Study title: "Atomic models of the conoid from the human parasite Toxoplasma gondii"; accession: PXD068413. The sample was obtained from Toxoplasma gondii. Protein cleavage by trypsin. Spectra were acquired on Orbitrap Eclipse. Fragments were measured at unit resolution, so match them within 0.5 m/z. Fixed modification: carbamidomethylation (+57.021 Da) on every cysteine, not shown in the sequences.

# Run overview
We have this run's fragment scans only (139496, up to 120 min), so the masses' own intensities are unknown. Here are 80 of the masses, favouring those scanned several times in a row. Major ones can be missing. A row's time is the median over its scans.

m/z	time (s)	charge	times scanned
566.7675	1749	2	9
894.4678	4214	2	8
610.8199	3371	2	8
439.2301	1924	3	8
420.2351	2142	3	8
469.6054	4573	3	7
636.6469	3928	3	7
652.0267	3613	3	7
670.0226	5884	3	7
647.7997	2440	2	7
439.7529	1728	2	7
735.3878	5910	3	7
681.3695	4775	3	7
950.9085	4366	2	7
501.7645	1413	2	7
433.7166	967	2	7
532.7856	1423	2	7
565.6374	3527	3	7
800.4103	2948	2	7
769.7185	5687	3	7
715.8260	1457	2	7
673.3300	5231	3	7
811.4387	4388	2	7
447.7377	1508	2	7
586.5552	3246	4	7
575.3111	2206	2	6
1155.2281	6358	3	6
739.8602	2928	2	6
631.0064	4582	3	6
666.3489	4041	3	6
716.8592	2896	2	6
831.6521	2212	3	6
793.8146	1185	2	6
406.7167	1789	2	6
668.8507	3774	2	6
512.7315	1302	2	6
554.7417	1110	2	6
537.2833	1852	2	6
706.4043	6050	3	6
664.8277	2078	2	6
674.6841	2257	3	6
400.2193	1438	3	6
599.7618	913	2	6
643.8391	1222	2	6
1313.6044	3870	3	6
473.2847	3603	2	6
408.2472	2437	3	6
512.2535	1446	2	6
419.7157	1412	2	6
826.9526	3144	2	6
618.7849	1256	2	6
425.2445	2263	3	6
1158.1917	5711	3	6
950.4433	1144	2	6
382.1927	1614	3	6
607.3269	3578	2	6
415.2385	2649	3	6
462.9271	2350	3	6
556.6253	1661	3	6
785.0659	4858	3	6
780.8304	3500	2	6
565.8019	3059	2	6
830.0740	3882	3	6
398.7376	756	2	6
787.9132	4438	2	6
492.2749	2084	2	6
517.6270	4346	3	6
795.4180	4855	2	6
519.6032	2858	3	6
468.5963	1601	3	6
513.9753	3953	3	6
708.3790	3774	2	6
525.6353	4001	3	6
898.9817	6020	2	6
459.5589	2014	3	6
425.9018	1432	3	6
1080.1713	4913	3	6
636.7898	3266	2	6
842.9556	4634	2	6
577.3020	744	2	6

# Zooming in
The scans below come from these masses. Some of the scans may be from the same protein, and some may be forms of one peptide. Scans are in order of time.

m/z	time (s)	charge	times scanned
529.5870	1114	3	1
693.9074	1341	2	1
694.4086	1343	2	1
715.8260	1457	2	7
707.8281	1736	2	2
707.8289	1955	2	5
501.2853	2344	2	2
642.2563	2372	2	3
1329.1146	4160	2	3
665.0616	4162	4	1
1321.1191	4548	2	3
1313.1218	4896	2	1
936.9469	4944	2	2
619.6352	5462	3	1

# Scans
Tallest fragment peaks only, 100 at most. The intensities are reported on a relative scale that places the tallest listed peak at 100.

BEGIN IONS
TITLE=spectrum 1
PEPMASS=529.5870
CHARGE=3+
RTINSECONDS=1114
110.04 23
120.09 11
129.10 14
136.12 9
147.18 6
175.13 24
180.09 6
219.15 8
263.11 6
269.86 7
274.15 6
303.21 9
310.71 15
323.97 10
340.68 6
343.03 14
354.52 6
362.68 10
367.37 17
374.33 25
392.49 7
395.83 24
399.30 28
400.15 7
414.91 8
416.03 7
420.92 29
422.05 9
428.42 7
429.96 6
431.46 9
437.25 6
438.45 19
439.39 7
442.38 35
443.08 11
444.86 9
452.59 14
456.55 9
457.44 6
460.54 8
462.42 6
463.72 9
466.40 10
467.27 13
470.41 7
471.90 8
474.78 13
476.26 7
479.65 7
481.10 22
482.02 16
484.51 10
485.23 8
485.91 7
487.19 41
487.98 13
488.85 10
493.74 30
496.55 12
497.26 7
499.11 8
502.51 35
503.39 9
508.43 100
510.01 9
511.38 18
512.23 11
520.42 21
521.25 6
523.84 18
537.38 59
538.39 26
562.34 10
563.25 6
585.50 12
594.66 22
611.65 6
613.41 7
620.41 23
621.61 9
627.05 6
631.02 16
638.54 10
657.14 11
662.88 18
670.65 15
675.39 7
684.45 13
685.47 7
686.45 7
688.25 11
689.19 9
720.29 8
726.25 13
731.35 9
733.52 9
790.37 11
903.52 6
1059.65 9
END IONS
Explained peaks:
y1: 175.13
y2: 303.21
y3: 374.33
y4: 537.38
y5: 684.45
y6++: 399.30
y8: 1059.65
y9++: 594.66
y10++: 662.88
y10+++: 442.38
y11++: 720.29
b2: 263.11
b5: 675.39
b6: 790.37
b6++: 395.83
b7: 903.52
b7++: 452.59
p-H2O+++: 523.84
H immonium: 110.04
F immonium: 120.09
Y immonium: 136.12
y4 13C: 538.39
y5 13C: 685.47
Suggested sequence: M(+15.99)DHKFDLM(+15.99)YAKR
P(correct): 0.99
Runners-up: none
Protein: Tubulin alpha chain (P10873)

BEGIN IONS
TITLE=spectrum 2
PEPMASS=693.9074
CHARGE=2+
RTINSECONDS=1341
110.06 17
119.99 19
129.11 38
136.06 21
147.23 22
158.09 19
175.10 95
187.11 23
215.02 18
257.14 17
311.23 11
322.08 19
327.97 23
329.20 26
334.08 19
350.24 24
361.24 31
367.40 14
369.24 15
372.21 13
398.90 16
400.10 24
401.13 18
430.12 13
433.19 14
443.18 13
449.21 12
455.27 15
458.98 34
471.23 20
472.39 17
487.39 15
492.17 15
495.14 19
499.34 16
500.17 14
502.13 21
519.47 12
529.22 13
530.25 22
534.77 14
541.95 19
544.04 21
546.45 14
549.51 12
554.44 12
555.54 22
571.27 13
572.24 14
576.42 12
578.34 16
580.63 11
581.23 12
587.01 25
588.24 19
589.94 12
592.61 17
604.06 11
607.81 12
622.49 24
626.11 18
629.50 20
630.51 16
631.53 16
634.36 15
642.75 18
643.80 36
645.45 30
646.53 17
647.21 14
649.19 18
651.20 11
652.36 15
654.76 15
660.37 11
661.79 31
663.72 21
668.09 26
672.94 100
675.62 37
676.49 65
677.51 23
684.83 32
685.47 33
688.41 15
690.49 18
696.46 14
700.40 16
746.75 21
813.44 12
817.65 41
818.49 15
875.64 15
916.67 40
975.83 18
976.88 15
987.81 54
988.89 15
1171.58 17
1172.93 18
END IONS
Explained peaks:
y1: 175.10
y5: 645.45
y7: 817.65
y8: 916.67
y8++: 458.98
y9: 987.81
y11: 1172.93
y11++: 587.01
b2: 215.02
b3: 329.20
b4: 400.10
b5: 471.23
b3-H2O: 311.23
a2: 187.11
a4: 372.21
a5: 443.18
p-H2O++: 684.83
y7 13C: 818.49
y9 13C: 988.89
Suggested sequence: DVNAAVATIKTKR
P(correct): 0.99
Runners-up: none
Protein: Tubulin alpha chain (P10873)

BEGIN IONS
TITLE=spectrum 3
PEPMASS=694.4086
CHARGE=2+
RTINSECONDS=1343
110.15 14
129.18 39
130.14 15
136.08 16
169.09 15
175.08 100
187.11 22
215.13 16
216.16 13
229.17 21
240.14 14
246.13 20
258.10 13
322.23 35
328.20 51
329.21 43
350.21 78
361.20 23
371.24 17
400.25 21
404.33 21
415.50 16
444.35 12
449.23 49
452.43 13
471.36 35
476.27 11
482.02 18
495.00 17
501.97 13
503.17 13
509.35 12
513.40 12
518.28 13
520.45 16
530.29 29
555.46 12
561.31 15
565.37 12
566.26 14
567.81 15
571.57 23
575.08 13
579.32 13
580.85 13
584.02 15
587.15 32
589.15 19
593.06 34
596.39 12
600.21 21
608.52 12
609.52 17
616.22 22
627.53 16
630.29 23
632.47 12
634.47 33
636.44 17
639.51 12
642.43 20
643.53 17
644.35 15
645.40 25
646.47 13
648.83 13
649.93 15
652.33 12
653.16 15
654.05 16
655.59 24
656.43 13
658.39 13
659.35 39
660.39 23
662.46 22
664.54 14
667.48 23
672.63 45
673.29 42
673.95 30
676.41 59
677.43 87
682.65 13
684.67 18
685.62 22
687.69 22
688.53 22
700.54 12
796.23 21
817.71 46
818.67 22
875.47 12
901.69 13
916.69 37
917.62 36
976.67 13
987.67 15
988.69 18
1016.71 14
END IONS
Explained peaks:
y1: 175.08
y3: 404.33
y5: 645.40
y7: 817.71
y8: 916.69
y9: 987.67
y11++: 587.15
b2: 215.13
b4: 400.25
b5: 471.36
a2: 187.11
y5 13C: 646.47
y7 13C: 818.67
Suggested sequence: DVNAAVATIKTKR via the M+1 peak
P(correct): 0.99
Runners-up: none
Protein: Tubulin alpha chain (P10873)

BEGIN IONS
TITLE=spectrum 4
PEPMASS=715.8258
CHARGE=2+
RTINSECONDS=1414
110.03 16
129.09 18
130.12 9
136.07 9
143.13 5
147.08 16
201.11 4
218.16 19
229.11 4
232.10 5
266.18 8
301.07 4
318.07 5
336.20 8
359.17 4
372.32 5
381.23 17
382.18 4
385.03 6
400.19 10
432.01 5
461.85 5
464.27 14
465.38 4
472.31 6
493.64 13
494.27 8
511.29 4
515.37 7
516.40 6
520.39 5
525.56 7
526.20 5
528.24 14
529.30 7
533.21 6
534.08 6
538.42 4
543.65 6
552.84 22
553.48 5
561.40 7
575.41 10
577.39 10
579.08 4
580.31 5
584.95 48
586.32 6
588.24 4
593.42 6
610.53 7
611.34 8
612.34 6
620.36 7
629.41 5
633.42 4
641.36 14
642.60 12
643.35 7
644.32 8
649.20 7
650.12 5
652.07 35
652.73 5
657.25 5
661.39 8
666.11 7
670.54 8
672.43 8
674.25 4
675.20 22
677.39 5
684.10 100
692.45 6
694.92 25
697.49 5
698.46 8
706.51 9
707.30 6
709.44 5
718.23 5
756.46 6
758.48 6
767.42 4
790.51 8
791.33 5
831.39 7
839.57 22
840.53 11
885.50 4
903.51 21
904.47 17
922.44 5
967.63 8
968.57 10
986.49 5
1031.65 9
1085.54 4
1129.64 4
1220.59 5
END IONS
Against scan 1, the neutral mass is about 156.10 Da lighter. The peaks in common include scan 1's b5. Shifted by that mass, divided by the ion's charge: scan 1's y2 to 147.08 (y1 here), y3 to 218.16 (y2 here), y4 to 381.23 (y3 here), y10++ to 584.95 (y9++ here).
Explained peaks:
y1: 147.08
y2: 218.16
y3: 381.23
y5: 641.36
y6: 756.46
y8: 1031.65
y9++: 584.95
b3: 400.19
b5: 675.20
y1-H2O: 129.09
y2-NH3: 201.11
b5-H2O: 657.25
b4 or y4: 528.24
y7 or b7: 903.51
H immonium: 110.03
Y immonium: 136.07
Suggested sequence: M(+15.99)DHKFDLM(+15.99)YAK
P(correct): 0.99
Runners-up: none
Protein: Tubulin alpha chain (P10873)

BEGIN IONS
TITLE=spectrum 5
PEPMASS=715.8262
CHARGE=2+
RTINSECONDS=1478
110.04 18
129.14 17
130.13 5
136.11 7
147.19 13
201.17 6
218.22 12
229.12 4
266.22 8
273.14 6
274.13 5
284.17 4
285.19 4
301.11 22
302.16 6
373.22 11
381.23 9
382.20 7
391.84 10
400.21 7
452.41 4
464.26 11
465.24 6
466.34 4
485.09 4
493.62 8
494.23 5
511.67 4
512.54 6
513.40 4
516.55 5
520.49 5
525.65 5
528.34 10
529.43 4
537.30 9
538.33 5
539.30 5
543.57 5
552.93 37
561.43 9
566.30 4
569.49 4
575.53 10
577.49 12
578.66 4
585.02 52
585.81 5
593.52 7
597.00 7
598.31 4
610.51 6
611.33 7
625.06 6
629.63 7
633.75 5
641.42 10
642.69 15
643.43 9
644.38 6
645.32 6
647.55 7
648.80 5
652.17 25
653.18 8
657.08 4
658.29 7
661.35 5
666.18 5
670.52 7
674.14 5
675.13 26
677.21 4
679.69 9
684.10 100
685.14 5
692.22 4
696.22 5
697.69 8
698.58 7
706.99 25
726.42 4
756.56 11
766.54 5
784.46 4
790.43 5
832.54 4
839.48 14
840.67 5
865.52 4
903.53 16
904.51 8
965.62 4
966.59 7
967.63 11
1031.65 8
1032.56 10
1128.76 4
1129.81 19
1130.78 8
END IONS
Same precursor as scan 4. Recurring here: that scan's b3, y1, y2, y3, y5, y6, y8 and y9++.
Explained peaks:
y1: 147.19
y2: 218.22
y3: 381.23
y5: 641.42
y6: 756.56
y8: 1031.65
y9++: 585.02
b3: 400.21
b6: 790.43
y1-H2O: 129.14
y2-NH3: 201.17
b5-NH3: 658.29
b8-H2O: 1032.56
y4 or b4: 528.34
y7 or b7: 903.53
p-H2O++: 706.99
H immonium: 110.04
Y immonium: 136.11
Suggested sequence: M(+15.99)DHKFDLM(+15.99)YAK
P(correct): 0.98
Runners-up: none
Protein: Tubulin alpha chain (P10873)

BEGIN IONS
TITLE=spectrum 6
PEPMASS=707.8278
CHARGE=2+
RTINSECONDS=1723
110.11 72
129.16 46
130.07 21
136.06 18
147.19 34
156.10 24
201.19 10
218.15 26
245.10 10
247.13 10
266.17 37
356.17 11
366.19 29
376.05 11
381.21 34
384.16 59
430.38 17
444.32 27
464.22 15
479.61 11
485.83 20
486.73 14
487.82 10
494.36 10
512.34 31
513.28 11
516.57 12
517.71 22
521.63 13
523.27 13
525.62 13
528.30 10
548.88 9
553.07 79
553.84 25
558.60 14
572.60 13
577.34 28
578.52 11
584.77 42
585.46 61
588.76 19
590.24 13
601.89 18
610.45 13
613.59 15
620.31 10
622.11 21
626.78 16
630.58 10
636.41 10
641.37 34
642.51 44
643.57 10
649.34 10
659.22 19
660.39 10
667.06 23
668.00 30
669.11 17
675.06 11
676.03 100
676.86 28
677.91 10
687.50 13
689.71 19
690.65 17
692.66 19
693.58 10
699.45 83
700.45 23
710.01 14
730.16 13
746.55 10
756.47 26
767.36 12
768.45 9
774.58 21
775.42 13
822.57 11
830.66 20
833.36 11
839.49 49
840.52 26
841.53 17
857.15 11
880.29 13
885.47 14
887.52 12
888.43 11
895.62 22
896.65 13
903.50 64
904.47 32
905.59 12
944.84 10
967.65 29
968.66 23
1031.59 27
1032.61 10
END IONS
Relative to scan 4, the neutral mass is about 16.00 Da lighter. Shared peaks include that scan's y1, y2, y3, y5, y6, y8 and y9++. Shifted by that mass: scan 4's b3 to 384.16.
Explained peaks:
y1: 147.19
y2: 218.15
y3: 381.21
y4: 528.30
y5: 641.37
y6: 756.47
y7: 903.50
y8: 1031.59
y9++: 584.77
y10++: 642.51
b2: 247.13
b3: 384.16
b4: 512.34
b7: 887.52
y1-H2O: 129.16
y2-NH3: 201.19
y7-H2O: 885.47
b3-H2O: 366.19
b4-H2O: 494.36
a3: 356.17
H immonium: 110.11
Y immonium: 136.06
b4 13C: 513.28
y7 13C: 904.47
y8 13C: 1032.61
Suggested sequence: MDHKFDLM(+15.99)YAK
P(correct): 0.99
Runners-up: none
Protein: Tubulin alpha chain (P10873)

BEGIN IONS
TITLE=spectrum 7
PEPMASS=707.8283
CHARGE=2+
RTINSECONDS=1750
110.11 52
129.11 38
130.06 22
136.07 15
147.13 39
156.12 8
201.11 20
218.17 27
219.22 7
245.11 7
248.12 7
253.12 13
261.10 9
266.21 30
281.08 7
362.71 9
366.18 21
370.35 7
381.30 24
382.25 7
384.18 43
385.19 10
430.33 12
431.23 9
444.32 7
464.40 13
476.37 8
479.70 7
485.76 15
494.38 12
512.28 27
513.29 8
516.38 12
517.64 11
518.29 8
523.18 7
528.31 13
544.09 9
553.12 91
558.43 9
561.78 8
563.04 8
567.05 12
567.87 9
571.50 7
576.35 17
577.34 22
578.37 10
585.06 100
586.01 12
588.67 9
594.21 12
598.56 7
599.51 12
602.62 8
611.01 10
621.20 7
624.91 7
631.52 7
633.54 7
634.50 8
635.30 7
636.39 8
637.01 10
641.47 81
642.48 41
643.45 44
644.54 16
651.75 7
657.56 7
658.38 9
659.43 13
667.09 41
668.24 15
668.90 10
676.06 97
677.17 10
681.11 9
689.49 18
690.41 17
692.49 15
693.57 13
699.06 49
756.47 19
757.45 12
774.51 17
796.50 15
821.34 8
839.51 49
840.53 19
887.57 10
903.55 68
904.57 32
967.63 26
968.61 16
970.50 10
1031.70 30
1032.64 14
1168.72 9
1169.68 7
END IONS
The same precursor as scan 6 and at about the same time. Shared peaks include scan 6's y1, y2, y3, y4, y5, y7, y8 and y9++.
Explained peaks:
y1: 147.13
y2: 218.17
y3: 381.30
y4: 528.31
y5: 641.47
y7: 903.55
y8: 1031.70
y8++: 516.38
y9: 1168.72
y9++: 585.06
b3: 384.18
b4: 512.28
b5: 659.43
b6: 774.51
b7: 887.57
y1-H2O: 129.11
y10-H2O++: 633.54
b3-H2O: 366.18
y6 or b6-H2O: 756.47
p-H2O++: 699.06
H immonium: 110.11
Y immonium: 136.07
y3 13C: 382.25
b3 13C: 385.19
b4 13C: 513.29
y5 13C: 642.48
y7 13C: 904.57
y8 13C: 1032.64
y9 13C: 1169.68
Suggested sequence: MDHKFDLM(+15.99)YAK
P(correct): 0.99
Runners-up: none
Protein: Tubulin alpha chain (P10873)

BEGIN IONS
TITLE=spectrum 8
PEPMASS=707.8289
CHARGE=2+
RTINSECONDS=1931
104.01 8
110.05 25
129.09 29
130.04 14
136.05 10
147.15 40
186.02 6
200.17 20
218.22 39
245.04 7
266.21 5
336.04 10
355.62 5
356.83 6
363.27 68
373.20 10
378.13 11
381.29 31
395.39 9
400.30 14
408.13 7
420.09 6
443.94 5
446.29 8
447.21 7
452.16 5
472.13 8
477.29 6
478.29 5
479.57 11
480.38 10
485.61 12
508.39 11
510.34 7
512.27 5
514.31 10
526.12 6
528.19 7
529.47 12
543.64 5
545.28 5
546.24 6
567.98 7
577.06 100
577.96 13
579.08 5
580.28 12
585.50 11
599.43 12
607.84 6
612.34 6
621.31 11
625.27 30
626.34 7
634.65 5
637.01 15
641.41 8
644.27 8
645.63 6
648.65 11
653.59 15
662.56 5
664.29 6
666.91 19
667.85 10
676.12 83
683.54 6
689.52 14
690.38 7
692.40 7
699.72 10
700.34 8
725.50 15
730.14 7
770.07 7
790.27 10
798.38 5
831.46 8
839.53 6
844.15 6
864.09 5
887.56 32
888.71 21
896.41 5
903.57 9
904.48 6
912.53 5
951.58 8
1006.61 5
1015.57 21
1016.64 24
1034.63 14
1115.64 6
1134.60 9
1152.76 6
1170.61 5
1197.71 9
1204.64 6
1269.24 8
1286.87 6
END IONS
The same precursor as scan 7, but 3 min later. A modification may sit on another residue here, which would move the fragments between the two sites. Shared peaks include scan 7's y1, y2 and y3.
Explained peaks:
y1: 147.15
y2: 218.22
y3: 381.29
y4: 512.27
y5: 625.27
y7: 887.56
y8: 1015.57
y8++: 508.39
y9: 1152.76
y9++: 577.06
b3: 400.30
b4: 528.19
b6: 790.27
b7: 903.57
b8: 1034.63
b9: 1197.71
b9++: 599.43
y1-H2O: 129.09
y2-H2O: 200.17
y3-H2O: 363.27
y9-H2O: 1134.60
b2-H2O: 245.04
b4-H2O: 510.34
M immonium: 104.01
H immonium: 110.05
Y immonium: 136.05
y5 13C: 626.34
y7 13C: 888.71
b7 13C: 904.48
Suggested sequence: M(+15.99)DHKFDLMYAK
P(correct): 0.98
Runners-up: none
Protein: Tubulin alpha chain (P10873)

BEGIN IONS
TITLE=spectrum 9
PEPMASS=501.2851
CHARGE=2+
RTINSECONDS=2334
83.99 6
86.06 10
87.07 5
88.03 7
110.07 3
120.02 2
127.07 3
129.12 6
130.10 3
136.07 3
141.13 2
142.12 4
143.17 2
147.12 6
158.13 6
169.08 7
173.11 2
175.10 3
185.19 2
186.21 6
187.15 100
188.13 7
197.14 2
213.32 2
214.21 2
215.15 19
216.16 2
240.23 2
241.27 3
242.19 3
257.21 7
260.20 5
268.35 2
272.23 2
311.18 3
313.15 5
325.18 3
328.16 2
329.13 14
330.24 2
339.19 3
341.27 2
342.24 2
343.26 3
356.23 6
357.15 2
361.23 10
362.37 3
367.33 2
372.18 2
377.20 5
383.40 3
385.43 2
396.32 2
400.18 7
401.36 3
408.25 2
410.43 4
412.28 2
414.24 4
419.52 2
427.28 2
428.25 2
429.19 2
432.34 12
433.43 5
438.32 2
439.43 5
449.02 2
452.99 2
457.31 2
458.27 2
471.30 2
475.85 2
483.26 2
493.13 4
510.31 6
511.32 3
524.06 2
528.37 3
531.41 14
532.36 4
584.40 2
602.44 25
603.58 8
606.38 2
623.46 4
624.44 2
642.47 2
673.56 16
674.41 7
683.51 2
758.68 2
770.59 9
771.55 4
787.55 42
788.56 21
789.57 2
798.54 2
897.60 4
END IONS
Against scan 2, this peptide measures about 385.24 Da lighter. Recurring here: scan 2's b2, b3, b4 and b5. Shifted by that mass: that scan's y5 to 260.20 (y2 here), y7 to 432.34 (y4 here), y8 to 531.41 (y5 here), y9 to 602.44 (y6 here), y11 to 787.55 (y8 here).
Explained peaks:
y1: 147.12
y2: 260.20
y3: 361.23
y4: 432.34
y5: 531.41
y6: 602.44
y7: 673.56
y8: 787.55
b2: 215.15
b3: 329.13
b4: 400.18
b5: 471.30
y1-H2O: 129.12
y3-H2O: 343.26
y8-NH3: 770.59
b3-H2O: 311.18
b7-H2O: 623.46
a1: 88.03
a2: 187.15
L/I immonium: 86.06
y3 13C: 362.37
y4 13C: 433.43
y5 13C: 532.36
y6 13C: 603.58
y7 13C: 674.41
y8-NH3 13C: 771.55
y8 13C: 788.56
Suggested sequence: DVNAAVATIK
P(correct): 0.99
Runners-up: none
Protein: Tubulin alpha chain (P10873)

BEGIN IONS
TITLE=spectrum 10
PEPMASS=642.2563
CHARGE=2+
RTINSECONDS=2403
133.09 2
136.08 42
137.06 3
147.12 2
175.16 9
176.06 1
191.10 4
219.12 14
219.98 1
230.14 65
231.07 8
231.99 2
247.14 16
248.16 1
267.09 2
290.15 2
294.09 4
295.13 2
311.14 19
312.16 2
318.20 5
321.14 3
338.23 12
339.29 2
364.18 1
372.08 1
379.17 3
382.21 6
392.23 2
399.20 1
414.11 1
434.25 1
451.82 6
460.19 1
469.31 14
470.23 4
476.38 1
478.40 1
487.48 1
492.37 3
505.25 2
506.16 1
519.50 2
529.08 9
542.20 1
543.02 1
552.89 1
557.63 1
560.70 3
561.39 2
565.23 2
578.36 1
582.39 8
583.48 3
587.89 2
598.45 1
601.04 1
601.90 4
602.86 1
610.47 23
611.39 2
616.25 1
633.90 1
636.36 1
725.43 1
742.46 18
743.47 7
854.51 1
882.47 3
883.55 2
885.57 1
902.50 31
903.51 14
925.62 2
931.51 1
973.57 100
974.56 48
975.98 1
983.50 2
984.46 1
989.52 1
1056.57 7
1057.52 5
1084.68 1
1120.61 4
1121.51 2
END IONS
Explained peaks:
y1: 175.16
y2: 338.23
y3: 469.31
y4: 582.39
y5: 742.46
y6: 902.50
y6++: 451.82
y7: 973.57
y8: 1120.61
b2: 311.14
b3: 382.21
y2-NH3: 321.14
y3 13C: 470.23
y4 13C: 583.48
y5 13C: 743.47
y6 13C: 903.51
y7 13C: 974.56
y8 13C: 1121.51
Suggested sequence: YM(+15.99)ACCLMYR
P(correct): 0.75
Runners-up: none
Protein: Tubulin alpha chain (P10873), if the peptide is right

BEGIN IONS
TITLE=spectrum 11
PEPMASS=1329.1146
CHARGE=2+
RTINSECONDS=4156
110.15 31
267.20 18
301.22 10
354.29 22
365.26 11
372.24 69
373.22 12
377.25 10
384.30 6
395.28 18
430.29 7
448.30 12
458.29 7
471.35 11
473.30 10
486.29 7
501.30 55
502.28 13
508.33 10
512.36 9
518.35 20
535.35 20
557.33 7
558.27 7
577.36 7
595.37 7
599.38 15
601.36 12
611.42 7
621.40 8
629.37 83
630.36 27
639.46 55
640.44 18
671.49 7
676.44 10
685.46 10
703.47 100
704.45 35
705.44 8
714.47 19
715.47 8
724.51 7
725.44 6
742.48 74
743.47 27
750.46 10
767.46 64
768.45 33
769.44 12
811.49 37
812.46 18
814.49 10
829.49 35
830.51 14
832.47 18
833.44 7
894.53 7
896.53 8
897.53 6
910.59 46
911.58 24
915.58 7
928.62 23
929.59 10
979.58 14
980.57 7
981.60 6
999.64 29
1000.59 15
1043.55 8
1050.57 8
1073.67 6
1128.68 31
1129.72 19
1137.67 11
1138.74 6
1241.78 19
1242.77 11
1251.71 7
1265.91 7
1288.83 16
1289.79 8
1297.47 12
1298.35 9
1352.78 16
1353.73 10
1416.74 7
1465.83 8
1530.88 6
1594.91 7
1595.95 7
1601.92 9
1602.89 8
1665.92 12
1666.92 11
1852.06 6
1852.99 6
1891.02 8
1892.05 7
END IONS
Explained peaks:
y3: 365.26
y4: 512.36
y5: 599.38
y7: 767.46
y8: 896.53
y9: 1043.55
y13: 1416.74
b3: 372.24
b4: 501.30
b5: 629.37
b6: 742.48
b7: 829.49
b8: 928.62
b9: 999.64
b10: 1128.68
b11: 1241.78
b17: 1891.02
b20++: 1073.67
y7-NH3: 750.46
b3-H2O: 354.29
b5-H2O: 611.42
b6-H2O: 724.51
b7-H2O: 811.49
b8-H2O: 910.59
a4: 473.30
a5: 601.36
a6: 714.47
H immonium: 110.15
b3 13C: 373.22
b4 13C: 502.28
b5 13C: 630.36
b6 13C: 743.47
y7 13C: 768.45
b7 13C: 830.51
b8 13C: 929.59
b9 13C: 1000.59
b10 13C: 1129.72
b11 13C: 1242.77
b17 13C: 1892.05
Suggested sequence: AYHEQLSVAEITNSAFEPASM(+15.99)M(+15.99)AK
P(correct): 0.99
Runners-up: none
Protein: Tubulin alpha chain (P10873)

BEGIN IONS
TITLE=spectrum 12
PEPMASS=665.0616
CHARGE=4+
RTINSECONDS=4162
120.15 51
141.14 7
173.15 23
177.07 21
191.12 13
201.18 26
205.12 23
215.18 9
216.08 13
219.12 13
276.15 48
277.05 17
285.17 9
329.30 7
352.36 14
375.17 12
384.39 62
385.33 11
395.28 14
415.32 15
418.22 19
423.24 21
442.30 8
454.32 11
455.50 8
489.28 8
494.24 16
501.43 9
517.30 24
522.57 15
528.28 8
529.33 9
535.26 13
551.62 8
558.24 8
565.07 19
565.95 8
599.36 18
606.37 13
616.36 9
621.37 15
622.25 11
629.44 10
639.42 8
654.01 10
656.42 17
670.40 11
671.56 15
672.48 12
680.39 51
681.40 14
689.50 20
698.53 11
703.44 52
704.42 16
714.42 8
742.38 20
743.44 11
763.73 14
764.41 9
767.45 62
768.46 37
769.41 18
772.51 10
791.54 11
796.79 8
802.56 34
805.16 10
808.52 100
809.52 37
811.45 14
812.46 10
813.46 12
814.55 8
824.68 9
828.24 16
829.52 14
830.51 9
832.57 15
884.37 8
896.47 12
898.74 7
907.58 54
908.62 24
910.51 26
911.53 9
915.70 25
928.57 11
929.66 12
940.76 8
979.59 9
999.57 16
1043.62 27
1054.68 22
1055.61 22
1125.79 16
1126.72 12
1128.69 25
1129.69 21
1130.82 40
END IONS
Same neutral mass as scan 11, in a different charge state and at about the same time. The peaks in common include that scan's b7, b8, b9, b10, y5, y7, y8 and y9.
Explained peaks:
y5: 599.36
y6: 670.40
y7: 767.45
y7++: 384.39
y8: 896.47
y9: 1043.62
y10++: 558.24
b4: 501.43
b5: 629.44
b6: 742.38
b7: 829.52
b7++: 415.32
b8: 928.57
b9: 999.57
b10: 1128.69
b10++: 565.07
b14++: 772.51
b7-H2O: 811.45
F immonium: 120.15
b6 13C: 743.44
y7 13C: 768.46
b7-H2O 13C: 812.46
b7 13C: 830.51
b10 13C: 1129.69
Suggested sequence: AYHEQLSVAEITNSAFEPASM(+15.99)M(+15.99)AK
P(correct): 0.99
Runners-up: none
Protein: Tubulin alpha chain (P10873)

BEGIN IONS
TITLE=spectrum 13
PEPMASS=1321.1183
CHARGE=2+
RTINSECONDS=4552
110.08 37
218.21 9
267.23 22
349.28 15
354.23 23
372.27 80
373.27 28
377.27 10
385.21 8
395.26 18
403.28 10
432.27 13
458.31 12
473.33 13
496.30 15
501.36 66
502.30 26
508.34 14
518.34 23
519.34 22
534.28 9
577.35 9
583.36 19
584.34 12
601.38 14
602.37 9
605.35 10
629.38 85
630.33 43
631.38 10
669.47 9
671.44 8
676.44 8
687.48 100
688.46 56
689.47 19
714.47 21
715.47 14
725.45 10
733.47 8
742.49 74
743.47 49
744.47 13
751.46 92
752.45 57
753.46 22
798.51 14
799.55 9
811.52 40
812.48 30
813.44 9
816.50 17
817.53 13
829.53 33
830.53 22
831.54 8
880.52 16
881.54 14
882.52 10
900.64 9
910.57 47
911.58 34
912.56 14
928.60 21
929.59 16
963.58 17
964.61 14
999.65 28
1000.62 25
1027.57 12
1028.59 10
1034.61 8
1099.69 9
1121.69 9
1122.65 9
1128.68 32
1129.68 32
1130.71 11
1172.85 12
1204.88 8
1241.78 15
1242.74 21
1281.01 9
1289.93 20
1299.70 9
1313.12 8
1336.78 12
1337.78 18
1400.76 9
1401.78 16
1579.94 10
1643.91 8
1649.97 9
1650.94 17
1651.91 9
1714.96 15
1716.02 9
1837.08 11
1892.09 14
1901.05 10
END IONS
Relative to scan 11, the neutral mass is about 15.99 Da lighter. Recurring here: scan 11's b4, b5, b6, b7, b8, b9, b10 and b11. Moved by the same mass: scan 11's y3 to 349.28, y4 to 496.30, y5 to 583.36, y7 to 751.46, y8 to 880.52.
Explained peaks:
y2: 218.21
y3: 349.28
y4: 496.30
y5: 583.36
y7: 751.46
y8: 880.52
y9: 1027.57
y12: 1299.70
y13: 1400.76
b3: 372.27
b4: 501.36
b5: 629.38
b6: 742.49
b7: 829.53
b8: 928.60
b9: 999.65
b10: 1128.68
b11: 1241.78
y7-H2O: 733.47
b3-H2O: 354.23
b6-NH3: 725.45
b7-H2O: 811.52
b8-H2O: 910.57
a4: 473.33
a5: 601.38
a6: 714.47
a8: 900.64
H immonium: 110.08
b3 13C: 373.27
b4 13C: 502.30
b5 13C: 630.33
y7 13C: 752.45
b7 13C: 830.53
b8-H2O 13C: 911.58
y9 13C: 1028.59
Suggested sequence: AYHEQLSVAEITNSAFEPASM(+15.99)MAK
P(correct): 0.90
Runners-up: AYHEQLSVAEITNSAFEPASMM(+15.99)AK (0.10)
Protein: Tubulin alpha chain (P10873)

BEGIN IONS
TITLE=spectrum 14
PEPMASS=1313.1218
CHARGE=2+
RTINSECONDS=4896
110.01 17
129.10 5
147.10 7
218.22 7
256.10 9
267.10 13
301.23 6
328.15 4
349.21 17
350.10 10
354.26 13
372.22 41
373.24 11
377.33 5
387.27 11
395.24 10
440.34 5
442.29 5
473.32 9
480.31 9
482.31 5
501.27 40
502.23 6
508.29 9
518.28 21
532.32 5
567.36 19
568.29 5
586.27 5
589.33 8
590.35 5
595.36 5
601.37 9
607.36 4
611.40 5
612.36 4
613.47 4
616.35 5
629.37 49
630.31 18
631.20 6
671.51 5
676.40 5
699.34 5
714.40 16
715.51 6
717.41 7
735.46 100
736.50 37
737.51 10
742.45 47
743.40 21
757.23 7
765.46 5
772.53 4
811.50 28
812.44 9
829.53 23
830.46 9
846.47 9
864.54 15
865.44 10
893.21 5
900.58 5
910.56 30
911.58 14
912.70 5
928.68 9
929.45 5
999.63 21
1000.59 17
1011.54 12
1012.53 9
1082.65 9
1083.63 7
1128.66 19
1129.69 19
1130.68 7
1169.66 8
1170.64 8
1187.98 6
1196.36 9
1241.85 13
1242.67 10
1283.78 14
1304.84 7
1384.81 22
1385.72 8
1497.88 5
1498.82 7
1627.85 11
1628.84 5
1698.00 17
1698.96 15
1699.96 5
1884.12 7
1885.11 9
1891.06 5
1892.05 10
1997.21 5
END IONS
Against scan 13, this peptide measures about 15.99 Da lighter. Shared peaks include that scan's b6, b7, b8, b9, b10, b11, y2 and y3. Moved by the same mass: scan 13's y4 to 480.31, y5 to 567.36, y7 to 735.46, y8 to 864.54, y9 to 1011.54.
Explained peaks:
y1: 147.10
y2: 218.22
y3: 349.21
y4: 480.31
y5: 567.36
y7: 735.46
y8: 864.54
y9: 1011.54
y10: 1082.65
y11: 1169.66
y12: 1283.78
y13: 1384.81
y14: 1497.88
y16: 1698.00
y18: 1884.12
y19: 1997.21
y22++: 1196.36
b3: 372.22
b4: 501.27
b5: 629.37
b6: 742.45
b7: 829.53
b8: 928.68
b9: 999.63
b10: 1128.66
b11: 1241.85
b14++: 772.53
b17: 1891.06
y7-H2O: 717.41
y8-H2O: 846.47
b3-H2O: 354.26
b5-H2O: 611.40
b7-H2O: 811.50
b8-H2O: 910.56
a4: 473.32
a5: 601.37
a6: 714.40
a8: 900.58
b3 13C: 373.24
b4 13C: 502.23
y5 13C: 568.29
b5 13C: 630.31
y7 13C: 736.50
b6 13C: 743.40
b7 13C: 830.46
y8 13C: 865.44
y9 13C: 1012.53
y10 13C: 1083.63
b11 13C: 1242.67
y13 13C: 1385.72
y16 13C: 1698.96
y18 13C: 1885.11
Suggested sequence: AYHEQLSVAEITNSAFEPASMMAK
P(correct): 0.99
Runners-up: none
Protein: Tubulin alpha chain (P10873)

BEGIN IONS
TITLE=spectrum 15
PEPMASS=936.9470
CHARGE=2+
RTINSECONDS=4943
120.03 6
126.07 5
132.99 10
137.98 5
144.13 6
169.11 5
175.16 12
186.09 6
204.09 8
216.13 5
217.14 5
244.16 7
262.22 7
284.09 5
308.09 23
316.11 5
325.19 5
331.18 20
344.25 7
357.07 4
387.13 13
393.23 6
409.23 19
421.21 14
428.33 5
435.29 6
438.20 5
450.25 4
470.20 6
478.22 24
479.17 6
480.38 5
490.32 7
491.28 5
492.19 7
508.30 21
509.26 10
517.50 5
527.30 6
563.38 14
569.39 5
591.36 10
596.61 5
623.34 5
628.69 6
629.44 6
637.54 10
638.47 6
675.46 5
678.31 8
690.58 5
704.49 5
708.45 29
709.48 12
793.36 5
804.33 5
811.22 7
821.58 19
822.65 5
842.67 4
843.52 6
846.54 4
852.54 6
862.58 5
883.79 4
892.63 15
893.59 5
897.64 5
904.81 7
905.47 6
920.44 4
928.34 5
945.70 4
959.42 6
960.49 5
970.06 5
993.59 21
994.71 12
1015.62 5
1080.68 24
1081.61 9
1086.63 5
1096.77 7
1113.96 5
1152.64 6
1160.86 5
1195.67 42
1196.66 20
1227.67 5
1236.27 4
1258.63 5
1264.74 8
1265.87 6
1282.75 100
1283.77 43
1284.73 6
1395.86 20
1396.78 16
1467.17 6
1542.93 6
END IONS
Explained peaks:
y1: 175.16
y2: 262.22
y3: 409.23
y4: 508.30
y5: 637.54
y6: 708.45
y7: 821.58
y8: 892.63
y9: 993.59
y10: 1080.68
y11: 1195.67
y12: 1282.75
y13: 1395.86
y14: 1542.93
b3: 331.18
b4: 478.22
b5: 591.36
b6: 678.31
b7: 793.36
y2-H2O: 244.16
y4-H2O: 490.32
y12-H2O: 1264.74
a4: 450.25
a5: 563.38
b4 13C: 479.17
y6 13C: 709.48
y7 13C: 822.65
y8 13C: 893.59
y9 13C: 994.71
y10 13C: 1081.61
y11 13C: 1196.66
y12-H2O 13C: 1265.87
y12 13C: 1283.77
y13 13C: 1396.78
Suggested sequence: AVCM(+15.99)ISN(+0.98)STAIAEVFSR
P(correct): 0.99
Runners-up: none
Protein: Tubulin alpha chain (P10873)

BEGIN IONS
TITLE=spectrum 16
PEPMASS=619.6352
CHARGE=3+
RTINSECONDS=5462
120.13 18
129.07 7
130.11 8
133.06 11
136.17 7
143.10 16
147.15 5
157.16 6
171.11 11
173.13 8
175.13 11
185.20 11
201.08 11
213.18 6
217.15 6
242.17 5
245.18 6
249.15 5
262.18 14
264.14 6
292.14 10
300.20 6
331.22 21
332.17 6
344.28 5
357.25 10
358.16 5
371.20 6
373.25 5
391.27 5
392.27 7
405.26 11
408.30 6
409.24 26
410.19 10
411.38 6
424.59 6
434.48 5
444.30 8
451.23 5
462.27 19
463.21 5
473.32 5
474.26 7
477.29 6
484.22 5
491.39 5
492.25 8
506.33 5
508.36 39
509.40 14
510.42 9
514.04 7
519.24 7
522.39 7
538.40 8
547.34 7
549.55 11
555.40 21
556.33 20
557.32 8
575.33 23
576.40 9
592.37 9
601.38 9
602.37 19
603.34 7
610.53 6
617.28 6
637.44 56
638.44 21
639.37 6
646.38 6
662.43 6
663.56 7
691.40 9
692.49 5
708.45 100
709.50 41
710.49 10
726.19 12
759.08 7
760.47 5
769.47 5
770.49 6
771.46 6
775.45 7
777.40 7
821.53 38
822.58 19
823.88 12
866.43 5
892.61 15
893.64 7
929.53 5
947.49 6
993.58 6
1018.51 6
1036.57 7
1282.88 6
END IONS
Compared with scan 15, the neutral mass is about 16.00 Da lighter. Recurring here: that scan's y2, y3, y4, y5, y6, y7, y8 and y9. Shifted by that mass: scan 15's b4 to 462.27, b5 to 575.33, b6 to 662.43, b7 to 777.40.
Explained peaks:
y1: 175.13
y2: 262.18
y3: 409.24
y4: 508.36
y5: 637.44
y6: 708.45
y7: 821.53
y8: 892.61
y9: 993.58
b2: 171.11
b3: 331.22
b4: 462.27
b5: 575.33
b6: 662.43
b7: 777.40
b10: 1036.57
y1-H2O: 157.16
y2-NH3: 245.18
y3-H2O: 391.27
y3-NH3: 392.27
y6-NH3: 691.40
b4-H2O: 444.30
b9-H2O: 947.49
b10-H2O: 1018.51
a2: 143.10
F immonium: 120.13
y3 13C: 410.19
b4 13C: 463.21
y4 13C: 509.40
b5 13C: 576.40
y5 13C: 638.44
y6 13C: 709.50
y7 13C: 822.58
Suggested sequence: AVCMISN(+0.98)STAIAEVFSR
P(correct): 0.95
Runners-up: none
Protein: Tubulin alpha chain (P10873)

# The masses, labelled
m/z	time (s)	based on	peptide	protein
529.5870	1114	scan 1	M(+15.99)DHKFDLM(+15.99)YAKR	Tubulin alpha chain (P10873)
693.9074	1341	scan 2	DVNAAVATIKTKR	Tubulin alpha chain (P10873)
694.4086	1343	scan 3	DVNAAVATIKTKR via the M+1 peak	Tubulin alpha chain (P10873)
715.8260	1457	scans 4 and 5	M(+15.99)DHKFDLM(+15.99)YAK	Tubulin alpha chain (P10873)
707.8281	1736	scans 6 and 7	MDHKFDLM(+15.99)YAK	Tubulin alpha chain (P10873)
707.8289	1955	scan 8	M(+15.99)DHKFDLMYAK	Tubulin alpha chain (P10873)
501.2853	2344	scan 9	DVNAAVATIK	Tubulin alpha chain (P10873)
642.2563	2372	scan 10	YM(+15.99)ACCLMYR (uncertain)	Tubulin alpha chain (P10873), if the peptide is right
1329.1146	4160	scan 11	AYHEQLSVAEITNSAFEPASM(+15.99)M(+15.99)AK	Tubulin alpha chain (P10873)
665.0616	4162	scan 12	AYHEQLSVAEITNSAFEPASM(+15.99)M(+15.99)AK	Tubulin alpha chain (P10873)
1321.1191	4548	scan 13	AYHEQLSVAEITNSAFEPASM(+15.99)MAK (site uncertain)	Tubulin alpha chain (P10873)
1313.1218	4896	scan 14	AYHEQLSVAEITNSAFEPASMMAK	Tubulin alpha chain (P10873)
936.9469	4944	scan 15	AVCM(+15.99)ISN(+0.98)STAIAEVFSR	Tubulin alpha chain (P10873)
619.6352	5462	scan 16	AVCMISN(+0.98)STAIAEVFSR	Tubulin alpha chain (P10873)

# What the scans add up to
- Scans 1, 2, 3, 4, 5, 6, 7, 8, 9, 11, 12, 13, 14, 15 and 16: 6 peptides of Tubulin alpha chain (P10873). These scans cover residues 281-304, 327-339 and 374-402 of its 453 residues. Scan 10 may belong here too.